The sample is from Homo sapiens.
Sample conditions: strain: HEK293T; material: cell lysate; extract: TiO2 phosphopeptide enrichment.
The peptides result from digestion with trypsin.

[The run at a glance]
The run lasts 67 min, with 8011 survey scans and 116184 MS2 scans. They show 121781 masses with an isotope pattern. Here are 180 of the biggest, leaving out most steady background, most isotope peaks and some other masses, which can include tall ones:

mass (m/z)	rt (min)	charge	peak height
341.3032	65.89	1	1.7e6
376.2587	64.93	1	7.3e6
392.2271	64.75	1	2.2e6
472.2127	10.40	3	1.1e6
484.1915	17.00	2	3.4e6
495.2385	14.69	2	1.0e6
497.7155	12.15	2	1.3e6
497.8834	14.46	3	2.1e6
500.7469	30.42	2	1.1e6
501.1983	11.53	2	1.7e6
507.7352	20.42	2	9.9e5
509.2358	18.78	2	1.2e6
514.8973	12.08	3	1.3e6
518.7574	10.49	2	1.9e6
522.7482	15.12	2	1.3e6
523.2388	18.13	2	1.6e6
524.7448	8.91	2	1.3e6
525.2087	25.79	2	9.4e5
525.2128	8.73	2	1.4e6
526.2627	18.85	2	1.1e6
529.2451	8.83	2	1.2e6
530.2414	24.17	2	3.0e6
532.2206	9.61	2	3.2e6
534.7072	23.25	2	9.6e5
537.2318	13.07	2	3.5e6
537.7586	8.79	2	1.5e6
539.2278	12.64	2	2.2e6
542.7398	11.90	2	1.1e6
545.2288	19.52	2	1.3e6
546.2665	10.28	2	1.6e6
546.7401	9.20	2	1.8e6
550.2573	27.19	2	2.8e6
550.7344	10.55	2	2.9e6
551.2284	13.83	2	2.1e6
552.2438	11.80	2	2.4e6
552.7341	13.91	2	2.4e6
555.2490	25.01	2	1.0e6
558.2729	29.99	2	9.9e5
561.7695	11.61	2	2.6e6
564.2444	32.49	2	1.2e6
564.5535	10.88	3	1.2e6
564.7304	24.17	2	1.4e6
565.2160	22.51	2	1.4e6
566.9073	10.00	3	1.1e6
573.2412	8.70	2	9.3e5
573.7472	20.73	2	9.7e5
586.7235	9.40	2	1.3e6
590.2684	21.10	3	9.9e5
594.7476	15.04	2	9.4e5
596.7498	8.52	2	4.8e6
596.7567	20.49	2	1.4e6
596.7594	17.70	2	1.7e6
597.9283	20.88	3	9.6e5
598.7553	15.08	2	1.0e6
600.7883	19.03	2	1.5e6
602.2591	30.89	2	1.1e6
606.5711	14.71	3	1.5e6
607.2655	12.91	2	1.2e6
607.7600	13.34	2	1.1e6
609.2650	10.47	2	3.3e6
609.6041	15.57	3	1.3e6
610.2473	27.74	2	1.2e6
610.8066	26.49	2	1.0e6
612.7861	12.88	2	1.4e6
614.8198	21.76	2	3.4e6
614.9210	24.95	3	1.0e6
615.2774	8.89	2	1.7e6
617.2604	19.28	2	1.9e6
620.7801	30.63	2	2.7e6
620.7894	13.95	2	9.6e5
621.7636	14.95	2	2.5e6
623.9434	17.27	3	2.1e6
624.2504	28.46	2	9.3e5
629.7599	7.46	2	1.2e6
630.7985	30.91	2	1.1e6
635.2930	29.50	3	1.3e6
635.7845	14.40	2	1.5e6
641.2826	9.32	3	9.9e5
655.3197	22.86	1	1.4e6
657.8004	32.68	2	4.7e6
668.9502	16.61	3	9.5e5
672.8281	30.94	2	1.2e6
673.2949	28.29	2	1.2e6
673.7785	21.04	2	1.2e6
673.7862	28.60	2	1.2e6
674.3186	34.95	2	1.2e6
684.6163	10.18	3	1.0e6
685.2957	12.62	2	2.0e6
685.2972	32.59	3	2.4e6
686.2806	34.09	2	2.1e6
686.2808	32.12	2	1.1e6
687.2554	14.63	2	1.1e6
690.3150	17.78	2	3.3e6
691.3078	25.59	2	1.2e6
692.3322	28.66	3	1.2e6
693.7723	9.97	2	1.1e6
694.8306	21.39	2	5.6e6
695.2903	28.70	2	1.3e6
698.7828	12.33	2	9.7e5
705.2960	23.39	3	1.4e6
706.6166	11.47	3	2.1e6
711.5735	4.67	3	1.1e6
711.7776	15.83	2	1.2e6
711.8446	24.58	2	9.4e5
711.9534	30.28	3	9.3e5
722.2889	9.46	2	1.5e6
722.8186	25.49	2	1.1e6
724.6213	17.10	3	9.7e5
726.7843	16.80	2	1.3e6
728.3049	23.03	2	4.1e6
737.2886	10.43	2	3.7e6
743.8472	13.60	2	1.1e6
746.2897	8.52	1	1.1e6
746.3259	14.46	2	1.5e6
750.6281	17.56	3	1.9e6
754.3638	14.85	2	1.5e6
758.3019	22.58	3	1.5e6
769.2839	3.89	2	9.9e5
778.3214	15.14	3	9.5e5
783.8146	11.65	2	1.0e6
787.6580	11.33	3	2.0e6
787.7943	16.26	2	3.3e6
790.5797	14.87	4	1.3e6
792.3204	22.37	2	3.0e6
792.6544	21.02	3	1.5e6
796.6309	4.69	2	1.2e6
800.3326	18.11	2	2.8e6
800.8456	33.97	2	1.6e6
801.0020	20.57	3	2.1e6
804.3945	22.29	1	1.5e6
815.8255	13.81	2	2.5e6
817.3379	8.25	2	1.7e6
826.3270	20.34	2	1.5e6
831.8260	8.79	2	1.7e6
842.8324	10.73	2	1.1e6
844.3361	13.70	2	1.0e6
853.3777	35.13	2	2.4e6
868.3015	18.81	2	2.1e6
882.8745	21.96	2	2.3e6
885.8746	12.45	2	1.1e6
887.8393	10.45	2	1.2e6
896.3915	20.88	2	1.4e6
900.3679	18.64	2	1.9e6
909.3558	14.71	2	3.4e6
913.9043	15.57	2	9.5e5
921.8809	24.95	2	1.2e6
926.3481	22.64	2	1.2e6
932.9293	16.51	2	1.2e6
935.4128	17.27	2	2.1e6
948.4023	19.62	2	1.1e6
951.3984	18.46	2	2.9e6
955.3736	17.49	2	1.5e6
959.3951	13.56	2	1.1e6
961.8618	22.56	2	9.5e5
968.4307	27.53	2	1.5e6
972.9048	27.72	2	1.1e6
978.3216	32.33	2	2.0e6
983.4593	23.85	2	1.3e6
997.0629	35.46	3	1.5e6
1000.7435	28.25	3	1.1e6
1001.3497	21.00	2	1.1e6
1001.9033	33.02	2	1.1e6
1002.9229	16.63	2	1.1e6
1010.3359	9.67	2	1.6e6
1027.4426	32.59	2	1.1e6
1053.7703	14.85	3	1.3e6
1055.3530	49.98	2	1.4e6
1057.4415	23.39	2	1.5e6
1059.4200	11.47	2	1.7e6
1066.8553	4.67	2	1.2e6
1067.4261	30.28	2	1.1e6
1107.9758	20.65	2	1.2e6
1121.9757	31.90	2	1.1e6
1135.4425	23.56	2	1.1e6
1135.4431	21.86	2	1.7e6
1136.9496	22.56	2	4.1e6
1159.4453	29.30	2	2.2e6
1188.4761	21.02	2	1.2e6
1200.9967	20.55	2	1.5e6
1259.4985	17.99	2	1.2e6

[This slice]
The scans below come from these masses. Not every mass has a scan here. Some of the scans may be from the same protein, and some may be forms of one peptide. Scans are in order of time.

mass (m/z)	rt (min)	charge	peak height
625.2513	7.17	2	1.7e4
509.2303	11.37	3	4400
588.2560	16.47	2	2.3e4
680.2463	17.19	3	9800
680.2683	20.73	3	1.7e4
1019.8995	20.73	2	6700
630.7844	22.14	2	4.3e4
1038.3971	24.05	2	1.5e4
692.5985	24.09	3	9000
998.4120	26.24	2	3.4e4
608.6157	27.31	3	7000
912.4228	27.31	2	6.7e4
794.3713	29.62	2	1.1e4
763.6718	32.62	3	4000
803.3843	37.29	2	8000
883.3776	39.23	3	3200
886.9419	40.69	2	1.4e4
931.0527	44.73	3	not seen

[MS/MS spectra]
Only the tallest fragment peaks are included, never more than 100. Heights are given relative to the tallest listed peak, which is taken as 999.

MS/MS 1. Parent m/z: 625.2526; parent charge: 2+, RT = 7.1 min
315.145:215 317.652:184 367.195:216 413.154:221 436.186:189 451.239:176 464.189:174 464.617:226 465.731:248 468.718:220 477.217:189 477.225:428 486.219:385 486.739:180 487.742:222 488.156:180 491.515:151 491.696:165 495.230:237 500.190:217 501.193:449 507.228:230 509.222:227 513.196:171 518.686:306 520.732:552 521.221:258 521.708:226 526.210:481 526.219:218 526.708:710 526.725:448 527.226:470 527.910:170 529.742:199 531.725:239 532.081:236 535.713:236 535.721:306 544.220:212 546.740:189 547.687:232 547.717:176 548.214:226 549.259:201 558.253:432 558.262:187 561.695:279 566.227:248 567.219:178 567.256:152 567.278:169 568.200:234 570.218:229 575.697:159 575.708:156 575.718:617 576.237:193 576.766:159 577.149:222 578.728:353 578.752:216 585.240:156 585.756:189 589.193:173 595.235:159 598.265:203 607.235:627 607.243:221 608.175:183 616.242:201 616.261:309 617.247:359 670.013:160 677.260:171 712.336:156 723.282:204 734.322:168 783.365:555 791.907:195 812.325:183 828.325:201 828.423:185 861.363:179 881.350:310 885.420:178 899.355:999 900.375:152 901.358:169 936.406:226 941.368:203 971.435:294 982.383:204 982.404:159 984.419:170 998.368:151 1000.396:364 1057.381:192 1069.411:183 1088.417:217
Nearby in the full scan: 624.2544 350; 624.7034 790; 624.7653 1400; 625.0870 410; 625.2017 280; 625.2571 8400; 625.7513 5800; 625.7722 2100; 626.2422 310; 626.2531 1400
Hits: no peptide assigned

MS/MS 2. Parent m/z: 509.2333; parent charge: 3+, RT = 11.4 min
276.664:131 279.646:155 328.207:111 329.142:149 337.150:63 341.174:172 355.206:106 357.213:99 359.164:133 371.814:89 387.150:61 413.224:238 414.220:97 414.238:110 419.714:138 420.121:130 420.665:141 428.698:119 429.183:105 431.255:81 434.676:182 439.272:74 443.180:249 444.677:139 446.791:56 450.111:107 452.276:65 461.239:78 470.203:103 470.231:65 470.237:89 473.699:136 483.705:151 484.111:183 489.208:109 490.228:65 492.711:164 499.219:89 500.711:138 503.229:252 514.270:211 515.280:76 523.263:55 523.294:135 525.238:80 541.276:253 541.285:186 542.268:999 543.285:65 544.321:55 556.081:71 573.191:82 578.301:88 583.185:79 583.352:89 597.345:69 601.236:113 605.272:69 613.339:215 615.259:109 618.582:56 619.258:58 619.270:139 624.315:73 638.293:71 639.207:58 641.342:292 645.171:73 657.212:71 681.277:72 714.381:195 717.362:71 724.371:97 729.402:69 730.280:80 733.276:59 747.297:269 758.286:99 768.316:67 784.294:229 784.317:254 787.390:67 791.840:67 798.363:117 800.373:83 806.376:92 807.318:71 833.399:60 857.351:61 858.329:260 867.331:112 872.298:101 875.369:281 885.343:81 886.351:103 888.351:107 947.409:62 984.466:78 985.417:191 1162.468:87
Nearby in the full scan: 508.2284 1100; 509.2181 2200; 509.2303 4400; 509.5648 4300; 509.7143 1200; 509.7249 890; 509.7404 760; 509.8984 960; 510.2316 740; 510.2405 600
Hits:
  RQAGEVTY(+79.97)ADAHK: confident
Peak assignments:
328.21 a3
355.21 y3
413.22 b4
443.18 y7^2
470.24 y4
483.71 y8-H2O^2
492.71 y8^2
503.23 p-H2O^3
514.27 a5
523.26 y5-H2O
525.24 b5-NH3
541.28 y5
542.27 b5
613.34 a6
624.32 b6-NH3
641.34 b6
681.28 b12-H2O^2
724.37 b7-H2O
784.29 y6
867.33 y7-H2O
885.34 y7
985.42 b8

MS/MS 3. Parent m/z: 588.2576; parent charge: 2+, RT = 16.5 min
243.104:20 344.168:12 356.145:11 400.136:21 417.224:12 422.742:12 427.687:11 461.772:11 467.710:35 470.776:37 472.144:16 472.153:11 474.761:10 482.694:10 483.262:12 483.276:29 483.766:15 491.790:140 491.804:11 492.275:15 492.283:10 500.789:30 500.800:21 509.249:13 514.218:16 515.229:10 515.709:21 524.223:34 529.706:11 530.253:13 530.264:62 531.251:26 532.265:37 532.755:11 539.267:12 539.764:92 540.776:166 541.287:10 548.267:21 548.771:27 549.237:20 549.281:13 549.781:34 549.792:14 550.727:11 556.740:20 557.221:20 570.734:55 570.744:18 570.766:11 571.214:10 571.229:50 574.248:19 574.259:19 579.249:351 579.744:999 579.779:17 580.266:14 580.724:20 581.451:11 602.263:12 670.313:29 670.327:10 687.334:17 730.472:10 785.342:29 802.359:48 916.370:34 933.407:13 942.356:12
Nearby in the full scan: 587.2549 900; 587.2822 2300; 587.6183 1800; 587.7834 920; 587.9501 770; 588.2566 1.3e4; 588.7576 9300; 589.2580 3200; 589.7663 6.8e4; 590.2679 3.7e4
Hits:
  QNMDIY(+79.97)RR: confident
Peak assignments:
243.10 b2
344.17 y4^2
356.15 b3-H2O
400.14 int(Y(+79.97)R)
472.14 int(DIY(+79.97))
472.15 b4-NH3
515.23 y7-H2O^2
515.71 y7-NH3^2
524.22 y7^2
539.27 p-H3PO4^2
557.22 y3-NH3
574.25 y3
579.25 p-H2O^2
579.74 p-NH3^2
602.26 b5
670.31 y4-NH3
687.33 y4
785.34 y5-NH3
802.36 y5
916.37 y6-NH3
933.41 y6

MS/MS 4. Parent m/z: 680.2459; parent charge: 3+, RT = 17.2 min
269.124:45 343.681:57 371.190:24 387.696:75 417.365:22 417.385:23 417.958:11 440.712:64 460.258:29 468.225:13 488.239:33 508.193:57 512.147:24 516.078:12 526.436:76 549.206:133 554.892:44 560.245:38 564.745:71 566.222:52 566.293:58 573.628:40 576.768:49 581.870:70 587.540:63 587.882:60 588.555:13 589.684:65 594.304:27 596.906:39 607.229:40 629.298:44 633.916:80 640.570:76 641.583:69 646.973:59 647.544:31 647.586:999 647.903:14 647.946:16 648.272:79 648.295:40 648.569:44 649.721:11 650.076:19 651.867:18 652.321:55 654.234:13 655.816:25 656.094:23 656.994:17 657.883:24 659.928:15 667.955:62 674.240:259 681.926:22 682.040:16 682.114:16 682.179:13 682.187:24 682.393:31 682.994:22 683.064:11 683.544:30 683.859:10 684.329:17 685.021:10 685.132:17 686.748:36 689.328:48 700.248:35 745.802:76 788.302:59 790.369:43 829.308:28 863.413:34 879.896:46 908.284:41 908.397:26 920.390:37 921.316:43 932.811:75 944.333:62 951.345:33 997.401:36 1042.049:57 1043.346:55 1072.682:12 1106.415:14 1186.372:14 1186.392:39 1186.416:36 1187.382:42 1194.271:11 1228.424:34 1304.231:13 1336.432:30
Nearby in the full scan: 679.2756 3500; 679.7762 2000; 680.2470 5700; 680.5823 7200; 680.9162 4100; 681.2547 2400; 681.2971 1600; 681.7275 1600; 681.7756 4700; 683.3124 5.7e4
Hits:
  YDDY(+79.97)RDYDS(+79.97)PERER: possible
  YDDY(+79.97)RDY(+79.97)DSPERER: unlikely
  Y(+79.97)DDYRDYDS(+79.97)PERER: unlikely
  Y(+79.97)DDYRDY(+79.97)DSPERER: unlikely
Positional isomers that this scan does not fully resolve.
Peak assignments (top candidate):
343.68 y5^2
460.26 y3
549.21 y11^3
566.22 y8^2
647.59 p-H3PO4^3
674.24 p-H2O^3
908.28 b6
932.81 b13^2
951.35 y7-NH3
1186.37 b8

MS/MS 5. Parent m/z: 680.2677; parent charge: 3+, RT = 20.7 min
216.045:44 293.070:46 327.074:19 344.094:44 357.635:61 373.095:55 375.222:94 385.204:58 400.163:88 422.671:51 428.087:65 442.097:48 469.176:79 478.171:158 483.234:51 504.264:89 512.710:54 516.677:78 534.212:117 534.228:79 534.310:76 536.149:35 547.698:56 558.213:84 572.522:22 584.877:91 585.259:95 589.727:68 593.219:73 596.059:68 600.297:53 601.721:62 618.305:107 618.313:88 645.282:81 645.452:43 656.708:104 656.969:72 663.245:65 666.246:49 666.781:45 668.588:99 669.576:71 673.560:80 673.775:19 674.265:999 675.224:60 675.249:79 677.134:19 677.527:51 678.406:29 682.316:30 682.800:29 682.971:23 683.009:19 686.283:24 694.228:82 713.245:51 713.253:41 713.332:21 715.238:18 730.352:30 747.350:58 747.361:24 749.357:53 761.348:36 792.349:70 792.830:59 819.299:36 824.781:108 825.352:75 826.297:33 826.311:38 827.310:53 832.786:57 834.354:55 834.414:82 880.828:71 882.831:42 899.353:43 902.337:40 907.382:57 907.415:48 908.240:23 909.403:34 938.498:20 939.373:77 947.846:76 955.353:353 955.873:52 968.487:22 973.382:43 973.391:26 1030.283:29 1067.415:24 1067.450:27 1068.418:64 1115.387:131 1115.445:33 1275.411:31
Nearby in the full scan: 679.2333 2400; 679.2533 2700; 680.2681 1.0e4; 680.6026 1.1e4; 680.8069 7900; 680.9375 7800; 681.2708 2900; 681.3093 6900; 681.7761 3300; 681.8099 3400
Hits:
  QY(+79.97)SDRLEC(+57.02)C(+57.02)ENEVEK: confident
Peak assignments:
344.09 a2
375.22 y3
442.10 b3-NH3
504.26 y4
534.21 y8^2
589.73 y9-H2O^2
600.30 y5-H2O
618.31 y5
674.27 p-H2O^3
747.35 y6
825.35 y13-H2O^2
826.31 b6-NH3
832.79 b12^2
834.35 y13^2
907.38 y7
955.35 b7-NH3
955.87 y14^2
1067.42 y8
1115.39 b8-NH3
1275.41 b9-NH3

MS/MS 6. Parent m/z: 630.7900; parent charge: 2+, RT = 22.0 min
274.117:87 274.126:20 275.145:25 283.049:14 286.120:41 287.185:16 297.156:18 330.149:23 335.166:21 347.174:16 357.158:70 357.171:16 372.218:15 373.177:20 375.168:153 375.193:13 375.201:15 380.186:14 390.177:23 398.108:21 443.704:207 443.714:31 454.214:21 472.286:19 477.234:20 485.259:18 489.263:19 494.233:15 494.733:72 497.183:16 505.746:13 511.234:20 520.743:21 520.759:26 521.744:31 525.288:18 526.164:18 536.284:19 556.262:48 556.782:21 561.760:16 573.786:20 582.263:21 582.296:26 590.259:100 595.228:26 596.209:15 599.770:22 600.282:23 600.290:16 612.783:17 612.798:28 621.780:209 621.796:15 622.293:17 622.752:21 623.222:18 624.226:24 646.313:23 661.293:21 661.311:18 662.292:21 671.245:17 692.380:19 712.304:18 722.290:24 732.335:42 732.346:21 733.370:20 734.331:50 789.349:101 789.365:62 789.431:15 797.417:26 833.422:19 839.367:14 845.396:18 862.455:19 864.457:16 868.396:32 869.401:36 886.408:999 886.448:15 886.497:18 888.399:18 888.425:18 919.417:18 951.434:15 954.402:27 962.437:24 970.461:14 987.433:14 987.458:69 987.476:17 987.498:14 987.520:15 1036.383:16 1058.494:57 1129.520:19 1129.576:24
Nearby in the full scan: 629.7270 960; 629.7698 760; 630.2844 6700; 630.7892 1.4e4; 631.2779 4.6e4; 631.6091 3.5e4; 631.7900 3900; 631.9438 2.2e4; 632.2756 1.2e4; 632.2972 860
Hits:
  MAATPGAATY(+79.97)VK: confident
Peak assignments:
274.13 b3
297.16 int(PGAA)
347.17 a4
357.16 b4-H2O
375.17 b4
443.70 y8^2
454.21 b5-H2O
494.23 y9^2
511.23 b6-H2O
520.74 y10-H2O^2
556.26 y11-H2O^2
582.26 b7-H2O
590.26 y4
600.28 b7
621.78 p-H2O^2
661.29 y5
732.34 y6
789.35 y7
868.40 y8-H2O
886.41 y8
987.46 y9
1058.49 y10
1129.52 y11

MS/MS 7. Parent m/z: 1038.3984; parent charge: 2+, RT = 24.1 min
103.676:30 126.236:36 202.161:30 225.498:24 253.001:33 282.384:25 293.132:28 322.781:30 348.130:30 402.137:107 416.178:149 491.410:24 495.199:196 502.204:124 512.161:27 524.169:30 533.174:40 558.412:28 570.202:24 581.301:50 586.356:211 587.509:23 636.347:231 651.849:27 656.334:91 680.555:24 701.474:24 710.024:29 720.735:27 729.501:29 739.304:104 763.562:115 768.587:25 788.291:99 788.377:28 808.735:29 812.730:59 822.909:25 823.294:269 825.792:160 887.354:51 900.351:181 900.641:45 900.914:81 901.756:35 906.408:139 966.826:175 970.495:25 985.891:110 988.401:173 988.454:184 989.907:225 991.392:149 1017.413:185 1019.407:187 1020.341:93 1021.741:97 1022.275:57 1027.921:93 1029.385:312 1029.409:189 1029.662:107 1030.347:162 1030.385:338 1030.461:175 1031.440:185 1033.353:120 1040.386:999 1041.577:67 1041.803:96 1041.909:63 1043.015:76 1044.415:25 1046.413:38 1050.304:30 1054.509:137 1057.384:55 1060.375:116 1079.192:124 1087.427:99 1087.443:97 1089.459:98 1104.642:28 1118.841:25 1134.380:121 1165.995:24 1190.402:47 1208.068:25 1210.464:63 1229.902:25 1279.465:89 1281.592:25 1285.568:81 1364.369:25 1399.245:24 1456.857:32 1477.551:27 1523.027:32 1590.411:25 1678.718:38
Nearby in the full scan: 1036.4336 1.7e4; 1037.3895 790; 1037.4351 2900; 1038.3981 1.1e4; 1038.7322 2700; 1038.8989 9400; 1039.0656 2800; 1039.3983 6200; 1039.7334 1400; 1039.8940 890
Hits:
  NYHSGNDVEAY(+79.97)EY(+79.97)LNK: probable
Peak assignments:
502.20 b4
788.29 b7
887.35 b8
1029.39 p-H2O^2
1060.38 y7
1087.44 b10

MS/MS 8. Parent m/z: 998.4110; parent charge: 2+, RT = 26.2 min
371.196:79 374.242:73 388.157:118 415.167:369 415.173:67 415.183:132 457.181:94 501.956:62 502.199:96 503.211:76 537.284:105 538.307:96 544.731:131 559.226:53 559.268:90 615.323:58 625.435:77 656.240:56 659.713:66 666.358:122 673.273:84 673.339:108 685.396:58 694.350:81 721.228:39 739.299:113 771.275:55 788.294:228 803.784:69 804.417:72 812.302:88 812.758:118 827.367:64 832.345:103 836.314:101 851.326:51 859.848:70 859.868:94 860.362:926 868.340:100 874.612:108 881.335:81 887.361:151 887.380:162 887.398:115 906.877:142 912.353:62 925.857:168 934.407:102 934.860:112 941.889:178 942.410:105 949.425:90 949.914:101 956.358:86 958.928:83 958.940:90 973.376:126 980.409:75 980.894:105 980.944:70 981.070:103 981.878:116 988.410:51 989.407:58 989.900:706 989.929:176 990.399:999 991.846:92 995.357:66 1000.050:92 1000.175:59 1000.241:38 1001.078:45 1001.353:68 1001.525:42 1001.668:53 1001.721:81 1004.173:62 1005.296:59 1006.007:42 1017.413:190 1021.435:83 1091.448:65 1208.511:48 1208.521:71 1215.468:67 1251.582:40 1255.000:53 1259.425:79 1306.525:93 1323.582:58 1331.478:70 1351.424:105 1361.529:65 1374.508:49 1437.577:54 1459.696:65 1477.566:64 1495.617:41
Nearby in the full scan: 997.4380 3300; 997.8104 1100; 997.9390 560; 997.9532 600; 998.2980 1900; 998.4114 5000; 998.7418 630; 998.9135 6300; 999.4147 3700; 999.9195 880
Against scan 7, the neutral mass is about 79.97 Da lighter. The peaks in common include that scan's b4, b7 and b8. Shifted by that mass: scan 7's y7 to 980.41.
Hits:
  NYHSGNDVEAY(+79.97)EYLNK: likely
  NYHSGNDVEAYEY(+79.97)LNK: unlikely
Positional isomers that this scan does not fully resolve.
Peak assignments (top candidate):
374.24 y3
415.17 b3
415.18 int(DVEA)
502.20 b4
559.23 b5
656.24 b6-NH3
666.36 y5
673.27 b6
739.30 y12-NH3^2
771.28 b7-NH3
788.29 b7
859.85 y14^2
868.34 b14^2
887.36 b8
949.43 p-H3PO4^2
980.41 y7
989.41 p-H2O^2
989.90 p-NH3^2
990.40 p-NH3^2 iso1
1091.45 y8-H2O
1208.52 y9
1306.53 y10-NH3
1437.58 y11
1477.57 y12-NH3

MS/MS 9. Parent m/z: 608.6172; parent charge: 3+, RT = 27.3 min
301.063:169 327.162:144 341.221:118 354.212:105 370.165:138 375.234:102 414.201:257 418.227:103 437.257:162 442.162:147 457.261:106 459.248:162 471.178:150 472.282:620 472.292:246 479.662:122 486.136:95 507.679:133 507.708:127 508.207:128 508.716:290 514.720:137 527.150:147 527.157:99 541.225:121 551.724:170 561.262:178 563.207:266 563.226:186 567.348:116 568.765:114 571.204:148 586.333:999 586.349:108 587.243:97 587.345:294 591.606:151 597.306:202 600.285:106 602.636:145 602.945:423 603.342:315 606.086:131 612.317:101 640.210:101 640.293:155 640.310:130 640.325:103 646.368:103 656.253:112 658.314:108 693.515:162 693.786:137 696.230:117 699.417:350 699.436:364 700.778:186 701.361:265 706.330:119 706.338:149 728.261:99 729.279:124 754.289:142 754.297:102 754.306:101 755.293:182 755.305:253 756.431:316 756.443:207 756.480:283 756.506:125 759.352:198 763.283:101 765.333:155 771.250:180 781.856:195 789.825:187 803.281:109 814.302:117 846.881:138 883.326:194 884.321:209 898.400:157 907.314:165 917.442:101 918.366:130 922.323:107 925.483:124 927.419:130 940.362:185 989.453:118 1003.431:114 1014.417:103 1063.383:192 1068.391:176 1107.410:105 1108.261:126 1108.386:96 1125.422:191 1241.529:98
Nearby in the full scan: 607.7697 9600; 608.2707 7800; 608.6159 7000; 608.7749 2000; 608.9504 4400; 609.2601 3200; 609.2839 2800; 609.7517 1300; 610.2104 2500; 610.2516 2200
Hits:
  PQTSPEY(+79.97)GQGINPISR: confident
Peak assignments:
327.16 b3
375.23 y3
414.20 b4
472.29 y4
486.14 int(Y(+79.97)GQG)
527.16 int(PEY(+79.97)G)
586.33 y5
602.95 p-NH3^3
640.29 b6
699.42 y6
756.43 y7
883.33 b7
922.32 b8-H2O
940.36 b8
1068.39 b9
1107.41 b10-H2O
1108.39 b10-NH3
1125.42 b10

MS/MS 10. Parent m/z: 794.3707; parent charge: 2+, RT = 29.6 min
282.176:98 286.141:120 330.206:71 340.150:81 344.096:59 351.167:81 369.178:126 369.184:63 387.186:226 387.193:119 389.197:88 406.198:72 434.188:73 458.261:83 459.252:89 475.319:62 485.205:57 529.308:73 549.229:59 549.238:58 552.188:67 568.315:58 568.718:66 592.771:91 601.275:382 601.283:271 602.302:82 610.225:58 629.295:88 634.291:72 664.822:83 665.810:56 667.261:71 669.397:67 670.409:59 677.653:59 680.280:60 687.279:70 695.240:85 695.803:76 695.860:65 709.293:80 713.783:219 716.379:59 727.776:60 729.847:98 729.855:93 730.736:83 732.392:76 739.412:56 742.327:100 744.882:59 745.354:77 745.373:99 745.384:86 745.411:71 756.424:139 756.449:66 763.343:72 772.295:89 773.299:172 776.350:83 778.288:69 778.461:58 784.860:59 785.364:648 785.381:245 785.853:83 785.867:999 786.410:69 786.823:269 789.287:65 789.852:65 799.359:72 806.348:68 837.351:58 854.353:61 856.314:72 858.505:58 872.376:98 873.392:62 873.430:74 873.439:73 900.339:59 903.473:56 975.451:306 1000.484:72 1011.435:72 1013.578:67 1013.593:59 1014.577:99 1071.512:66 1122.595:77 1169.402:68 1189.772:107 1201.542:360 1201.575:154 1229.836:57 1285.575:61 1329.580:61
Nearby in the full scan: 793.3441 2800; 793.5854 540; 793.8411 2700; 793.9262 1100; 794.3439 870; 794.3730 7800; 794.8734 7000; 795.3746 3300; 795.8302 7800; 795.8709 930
Hits:
  EKEPEY(+79.97)TLLTER: probable
Peak assignments:
369.18 b3-H2O
387.19 b3
387.19 y3-H2O
592.77 y9-NH3^2
601.28 y9^2
665.81 y10^2
729.85 y11^2
745.38 p-H3PO4^2
785.36 p-H2O^2
785.85 p-NH3^2
785.87 p-H2O^2 iso1
856.31 b6
975.45 y7
1201.54 y9

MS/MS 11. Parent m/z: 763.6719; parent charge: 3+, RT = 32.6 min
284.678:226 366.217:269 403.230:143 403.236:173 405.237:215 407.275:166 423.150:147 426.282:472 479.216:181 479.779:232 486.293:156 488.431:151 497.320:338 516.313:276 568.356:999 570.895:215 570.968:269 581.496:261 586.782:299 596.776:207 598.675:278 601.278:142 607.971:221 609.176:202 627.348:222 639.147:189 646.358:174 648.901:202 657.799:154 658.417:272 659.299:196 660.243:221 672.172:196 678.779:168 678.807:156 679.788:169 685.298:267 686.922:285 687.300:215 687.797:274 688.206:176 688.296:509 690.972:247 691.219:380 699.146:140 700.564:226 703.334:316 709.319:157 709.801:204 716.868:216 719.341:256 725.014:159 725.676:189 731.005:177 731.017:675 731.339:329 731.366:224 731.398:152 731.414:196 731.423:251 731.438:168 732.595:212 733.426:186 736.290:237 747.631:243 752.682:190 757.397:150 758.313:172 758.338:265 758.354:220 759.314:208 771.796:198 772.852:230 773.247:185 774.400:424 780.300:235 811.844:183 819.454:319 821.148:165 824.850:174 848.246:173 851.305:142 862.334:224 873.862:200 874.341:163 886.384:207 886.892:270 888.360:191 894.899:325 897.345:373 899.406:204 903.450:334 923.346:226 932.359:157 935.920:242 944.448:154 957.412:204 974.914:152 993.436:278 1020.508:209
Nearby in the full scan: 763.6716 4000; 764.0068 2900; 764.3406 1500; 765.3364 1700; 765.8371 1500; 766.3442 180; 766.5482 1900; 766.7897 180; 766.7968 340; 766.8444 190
Hits:
  RGLVAAYSGDS(+79.97)DNEEELVER: possible
  RGLVAAYS(+79.97)GDSDNEEELVER: possible
Positional isomers that this scan does not fully resolve.
Peak assignments (top candidate):
284.68 b6^2
366.22 b7^2
403.23 y3
423.15 int(YSGD)
426.28 b4
497.32 b5
516.31 y4
568.36 b6
601.28 y10-H3PO4^2
627.35 y5-H2O
687.30 y12-H3PO4^2
687.80 y12-H3PO4^2 iso1
709.32 b14-H3PO4^2
731.02 p-H3PO4^3
731.42 b7
736.29 y12^2
758.31 b14^2
774.40 y6
894.90 b17-H3PO4^2
903.45 y7
923.35 y16-H2O^2
932.36 y16^2
944.45 b18-H3PO4^2
993.44 b18^2

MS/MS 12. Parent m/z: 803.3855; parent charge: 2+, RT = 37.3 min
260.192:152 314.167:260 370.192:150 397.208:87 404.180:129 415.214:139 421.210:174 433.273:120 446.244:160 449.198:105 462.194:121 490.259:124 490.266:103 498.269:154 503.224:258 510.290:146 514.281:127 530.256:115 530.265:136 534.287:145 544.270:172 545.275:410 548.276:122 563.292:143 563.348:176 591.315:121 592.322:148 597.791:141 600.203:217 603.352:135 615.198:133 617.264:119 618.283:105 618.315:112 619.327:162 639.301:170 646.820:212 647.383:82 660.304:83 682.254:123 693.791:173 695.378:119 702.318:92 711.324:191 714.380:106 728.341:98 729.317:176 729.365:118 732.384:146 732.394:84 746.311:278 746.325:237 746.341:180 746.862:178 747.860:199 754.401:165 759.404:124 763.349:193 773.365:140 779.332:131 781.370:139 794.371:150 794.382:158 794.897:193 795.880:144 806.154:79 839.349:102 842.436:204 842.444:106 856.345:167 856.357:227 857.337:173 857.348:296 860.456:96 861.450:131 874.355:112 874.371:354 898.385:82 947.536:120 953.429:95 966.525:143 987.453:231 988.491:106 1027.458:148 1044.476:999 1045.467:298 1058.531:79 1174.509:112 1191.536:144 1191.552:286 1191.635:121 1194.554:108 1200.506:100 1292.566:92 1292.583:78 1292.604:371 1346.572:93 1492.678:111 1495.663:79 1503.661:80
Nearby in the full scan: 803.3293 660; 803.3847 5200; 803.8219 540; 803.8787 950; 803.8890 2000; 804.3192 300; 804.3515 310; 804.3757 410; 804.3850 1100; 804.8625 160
Hits:
  IAETFGLQENY(+79.97)IK: confident
Peak assignments:
260.19 y2
314.17 b3
397.21 b4-H2O
415.21 b4
503.22 y3
544.27 b5-H2O
600.20 int(ENY(+79.97)I)
617.26 y4
702.32 y11-H2O^2
711.32 y11^2
714.38 b7-H2O
732.39 b7
746.31 y5
754.40 p-H3PO4^2
794.38 p-H2O^2
842.44 b8-H2O
856.36 y6-H2O
857.35 y6-NH3
860.46 b8
874.37 y6
987.45 y7
1027.46 y8-NH3
1044.48 y8
1174.51 y9-NH3
1191.55 y9
1292.58 y10
1346.57 b11
1492.68 y12

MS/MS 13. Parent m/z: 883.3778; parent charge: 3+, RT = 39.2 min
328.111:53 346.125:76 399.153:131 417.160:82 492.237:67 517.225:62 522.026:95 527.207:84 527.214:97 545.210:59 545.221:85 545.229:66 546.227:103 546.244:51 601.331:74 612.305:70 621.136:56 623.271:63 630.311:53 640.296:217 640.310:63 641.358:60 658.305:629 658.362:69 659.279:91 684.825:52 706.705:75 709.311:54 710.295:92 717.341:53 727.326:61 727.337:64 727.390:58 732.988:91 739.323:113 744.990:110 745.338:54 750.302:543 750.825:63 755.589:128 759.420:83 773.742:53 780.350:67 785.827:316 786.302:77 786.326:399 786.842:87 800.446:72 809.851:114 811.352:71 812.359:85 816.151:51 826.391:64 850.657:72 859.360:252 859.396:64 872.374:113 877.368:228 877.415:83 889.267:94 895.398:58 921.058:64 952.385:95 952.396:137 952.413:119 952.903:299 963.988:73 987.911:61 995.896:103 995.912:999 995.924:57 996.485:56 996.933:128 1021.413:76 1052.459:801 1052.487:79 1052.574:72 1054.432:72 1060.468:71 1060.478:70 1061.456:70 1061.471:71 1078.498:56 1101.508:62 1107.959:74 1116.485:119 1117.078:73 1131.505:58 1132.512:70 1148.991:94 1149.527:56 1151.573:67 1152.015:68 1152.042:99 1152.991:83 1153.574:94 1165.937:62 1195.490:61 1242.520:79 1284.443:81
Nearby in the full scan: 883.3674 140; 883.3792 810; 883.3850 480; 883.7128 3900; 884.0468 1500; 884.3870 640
Hits:
  ESEAQISWFAPEDHGY(+79.97)GTEVSTK: probable
Peak assignments:
328.11 b3-H2O
346.13 b3
399.15 b4-H2O
417.16 b4
517.23 a5
527.21 b5-H2O
545.22 b5
630.31 a6
640.30 b6-H2O
658.31 b6
717.34 a7
727.33 b7-H2O
745.34 b7
750.30 y13^2
785.83 y14^2
786.33 y14^2 iso1
811.35 y21^3
859.36 y15^2
877.37 p-H2O^3
952.40 y16^2
952.90 y16^2 iso1
995.91 y17^2
1021.41 y9
1052.46 y18^2
1060.48 b9-H2O
1061.46 b9-NH3
1078.50 b9
1107.96 y19-NH3^2
1116.49 y19^2
1131.51 b10-H2O
1132.51 b10-NH3
1149.53 b10
1152.02 y20^2
1242.52 b22-H2O^2

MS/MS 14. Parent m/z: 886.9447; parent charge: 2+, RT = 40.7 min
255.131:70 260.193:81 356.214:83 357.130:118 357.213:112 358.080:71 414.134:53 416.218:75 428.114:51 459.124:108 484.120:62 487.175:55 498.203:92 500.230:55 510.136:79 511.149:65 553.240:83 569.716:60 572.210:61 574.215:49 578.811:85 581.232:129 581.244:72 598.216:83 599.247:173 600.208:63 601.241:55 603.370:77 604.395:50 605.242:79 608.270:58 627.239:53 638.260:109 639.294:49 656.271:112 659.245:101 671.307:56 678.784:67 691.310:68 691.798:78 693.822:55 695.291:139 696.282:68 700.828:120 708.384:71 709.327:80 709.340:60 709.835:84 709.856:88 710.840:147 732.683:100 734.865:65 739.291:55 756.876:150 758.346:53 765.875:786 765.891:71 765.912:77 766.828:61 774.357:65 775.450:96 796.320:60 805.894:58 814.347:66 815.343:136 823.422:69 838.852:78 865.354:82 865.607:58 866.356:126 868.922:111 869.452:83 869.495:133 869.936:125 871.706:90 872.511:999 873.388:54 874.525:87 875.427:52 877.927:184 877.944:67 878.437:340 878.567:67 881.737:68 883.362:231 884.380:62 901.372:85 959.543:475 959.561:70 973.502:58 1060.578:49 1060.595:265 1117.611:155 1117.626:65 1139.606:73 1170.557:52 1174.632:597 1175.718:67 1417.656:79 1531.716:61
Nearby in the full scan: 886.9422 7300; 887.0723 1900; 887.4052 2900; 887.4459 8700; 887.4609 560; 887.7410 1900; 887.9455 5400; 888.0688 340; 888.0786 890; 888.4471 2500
Hits:
  ELLY(+79.97)GGTSPTAETILK: confident
Peak assignments:
260.19 y2
356.21 b3
358.08 int(Y(+79.97)GG)
459.12 int(Y(+79.97)GGT)
578.81 y12-H2O^2
581.23 b4-H2O
599.25 b4
603.37 y5
638.26 b5-H2O
656.27 b5
695.29 b6-H2O
700.83 y13-NH3^2
709.34 y13^2
756.88 y14-H2O^2
765.88 y14^2
775.45 y7
796.32 b7-H2O
814.35 b7
872.51 y8
877.93 p-H2O^2
878.44 p-NH3^2
883.36 b8-H2O
901.37 b8
959.54 y9
1060.60 y10
1117.61 y11
1174.63 y12
1417.66 y13

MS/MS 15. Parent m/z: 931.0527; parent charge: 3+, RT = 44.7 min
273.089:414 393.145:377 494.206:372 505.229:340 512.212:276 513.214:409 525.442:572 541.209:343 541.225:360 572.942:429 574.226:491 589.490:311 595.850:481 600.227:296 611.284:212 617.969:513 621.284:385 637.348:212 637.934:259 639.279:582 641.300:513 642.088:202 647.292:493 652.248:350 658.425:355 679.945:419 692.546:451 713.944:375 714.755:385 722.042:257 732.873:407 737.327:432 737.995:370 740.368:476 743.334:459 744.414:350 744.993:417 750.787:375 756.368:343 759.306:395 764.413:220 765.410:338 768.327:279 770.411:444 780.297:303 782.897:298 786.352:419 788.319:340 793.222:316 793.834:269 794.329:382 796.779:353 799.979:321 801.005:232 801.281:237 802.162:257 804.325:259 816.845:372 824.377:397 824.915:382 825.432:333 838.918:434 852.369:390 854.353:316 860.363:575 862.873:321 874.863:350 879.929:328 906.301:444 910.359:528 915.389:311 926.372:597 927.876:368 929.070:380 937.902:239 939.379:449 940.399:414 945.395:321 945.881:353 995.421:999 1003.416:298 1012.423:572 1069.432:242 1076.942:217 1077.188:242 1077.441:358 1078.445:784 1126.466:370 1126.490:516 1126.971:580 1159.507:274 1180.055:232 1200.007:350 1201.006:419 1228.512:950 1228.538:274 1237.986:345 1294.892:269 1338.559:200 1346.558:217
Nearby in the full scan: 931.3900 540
Hits:
  N(+0.98)GYGFVEFEDSRDADDAVY(+79.97)ELNGK: probable
Peak assignments:
393.15 b4
611.28 a6
639.28 b6
750.79 b13-NH3^2
759.31 b13^2
768.33 b7
816.85 y14^2
915.39 b8
945.40 b17^2
1003.42 y17-H2O^2
1012.42 y17^2
1076.94 y18^2
1077.44 y18^2 iso1
1126.47 y19^2
1126.97 y19^2 iso1
1200.01 y20^2
1228.51 y21^2
1338.56 y23^2

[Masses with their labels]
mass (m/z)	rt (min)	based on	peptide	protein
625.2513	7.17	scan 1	no label	-
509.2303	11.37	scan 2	RQAGEVTY(+79.97)ADAHK	SRSF6 (or a close relative)
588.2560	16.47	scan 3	QNMDIY(+79.97)RR	RBM5
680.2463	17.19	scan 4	YDDY(+79.97)RDYDS(+79.97)PERER (site uncertain)	RBM5
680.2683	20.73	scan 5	QY(+79.97)SDRLEC(+57.02)C(+57.02)ENEVEK	NUB1
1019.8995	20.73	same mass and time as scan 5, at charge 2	QY(+79.97)SDRLEC(+57.02)C(+57.02)ENEVEK	NUB1
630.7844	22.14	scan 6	MAATPGAATY(+79.97)VK	EMSY
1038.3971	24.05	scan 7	NYHSGNDVEAY(+79.97)EY(+79.97)LNK	NUB1
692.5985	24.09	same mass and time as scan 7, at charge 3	NYHSGNDVEAY(+79.97)EY(+79.97)LNK	NUB1
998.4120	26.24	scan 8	NYHSGNDVEAY(+79.97)EYLNK (site uncertain)	NUB1
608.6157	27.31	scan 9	PQTSPEY(+79.97)GQGINPISR	STAU1
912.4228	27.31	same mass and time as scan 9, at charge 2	PQTSPEY(+79.97)GQGINPISR	STAU1
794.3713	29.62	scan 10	EKEPEY(+79.97)TLLTER	STAU1
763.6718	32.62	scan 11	RGLVAAYSGDS(+79.97)DNEEELVER (site uncertain)	RBM5
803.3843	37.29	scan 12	IAETFGLQENY(+79.97)IK	NUB1
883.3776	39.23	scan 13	ESEAQISWFAPEDHGY(+79.97)GTEVSTK	DHX36
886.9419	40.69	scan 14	ELLY(+79.97)GGTSPTAETILK	STAU1
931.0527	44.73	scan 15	N(+0.98)GYGFVEFEDSRDADDAVY(+79.97)ELNGK	SRSF6

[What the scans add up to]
- Scans 2 and 15: 2 peptides of Serine/arginine-rich splicing factor 6 (SRSF6, Q13247). These scans cover residues 35-58 and 131-143 of its 344 residues. 1 of the peptides could also come from a close relative.
- Scans 3, 4 and 11: 3 peptides of RNA-binding protein 5 (RBM5, P52756). These scans cover residues 51-64, 614-633 and 674-681 of its 815 residues.
- Scans 5, 7, 8 and 12: 3 peptides of NEDD8 ultimate buster 1 (NUB1, Q9Y5A7). These scans cover residues 44-58, 116-128 and 350-365 of its 615 residues.
- Scans 9, 10 and 14: 3 peptides of Double-stranded RNA-binding protein Staufen homolog 1 (STAU1, O95793). These scans cover residues 275-290, 300-311 and 458-473 of its 577 residues.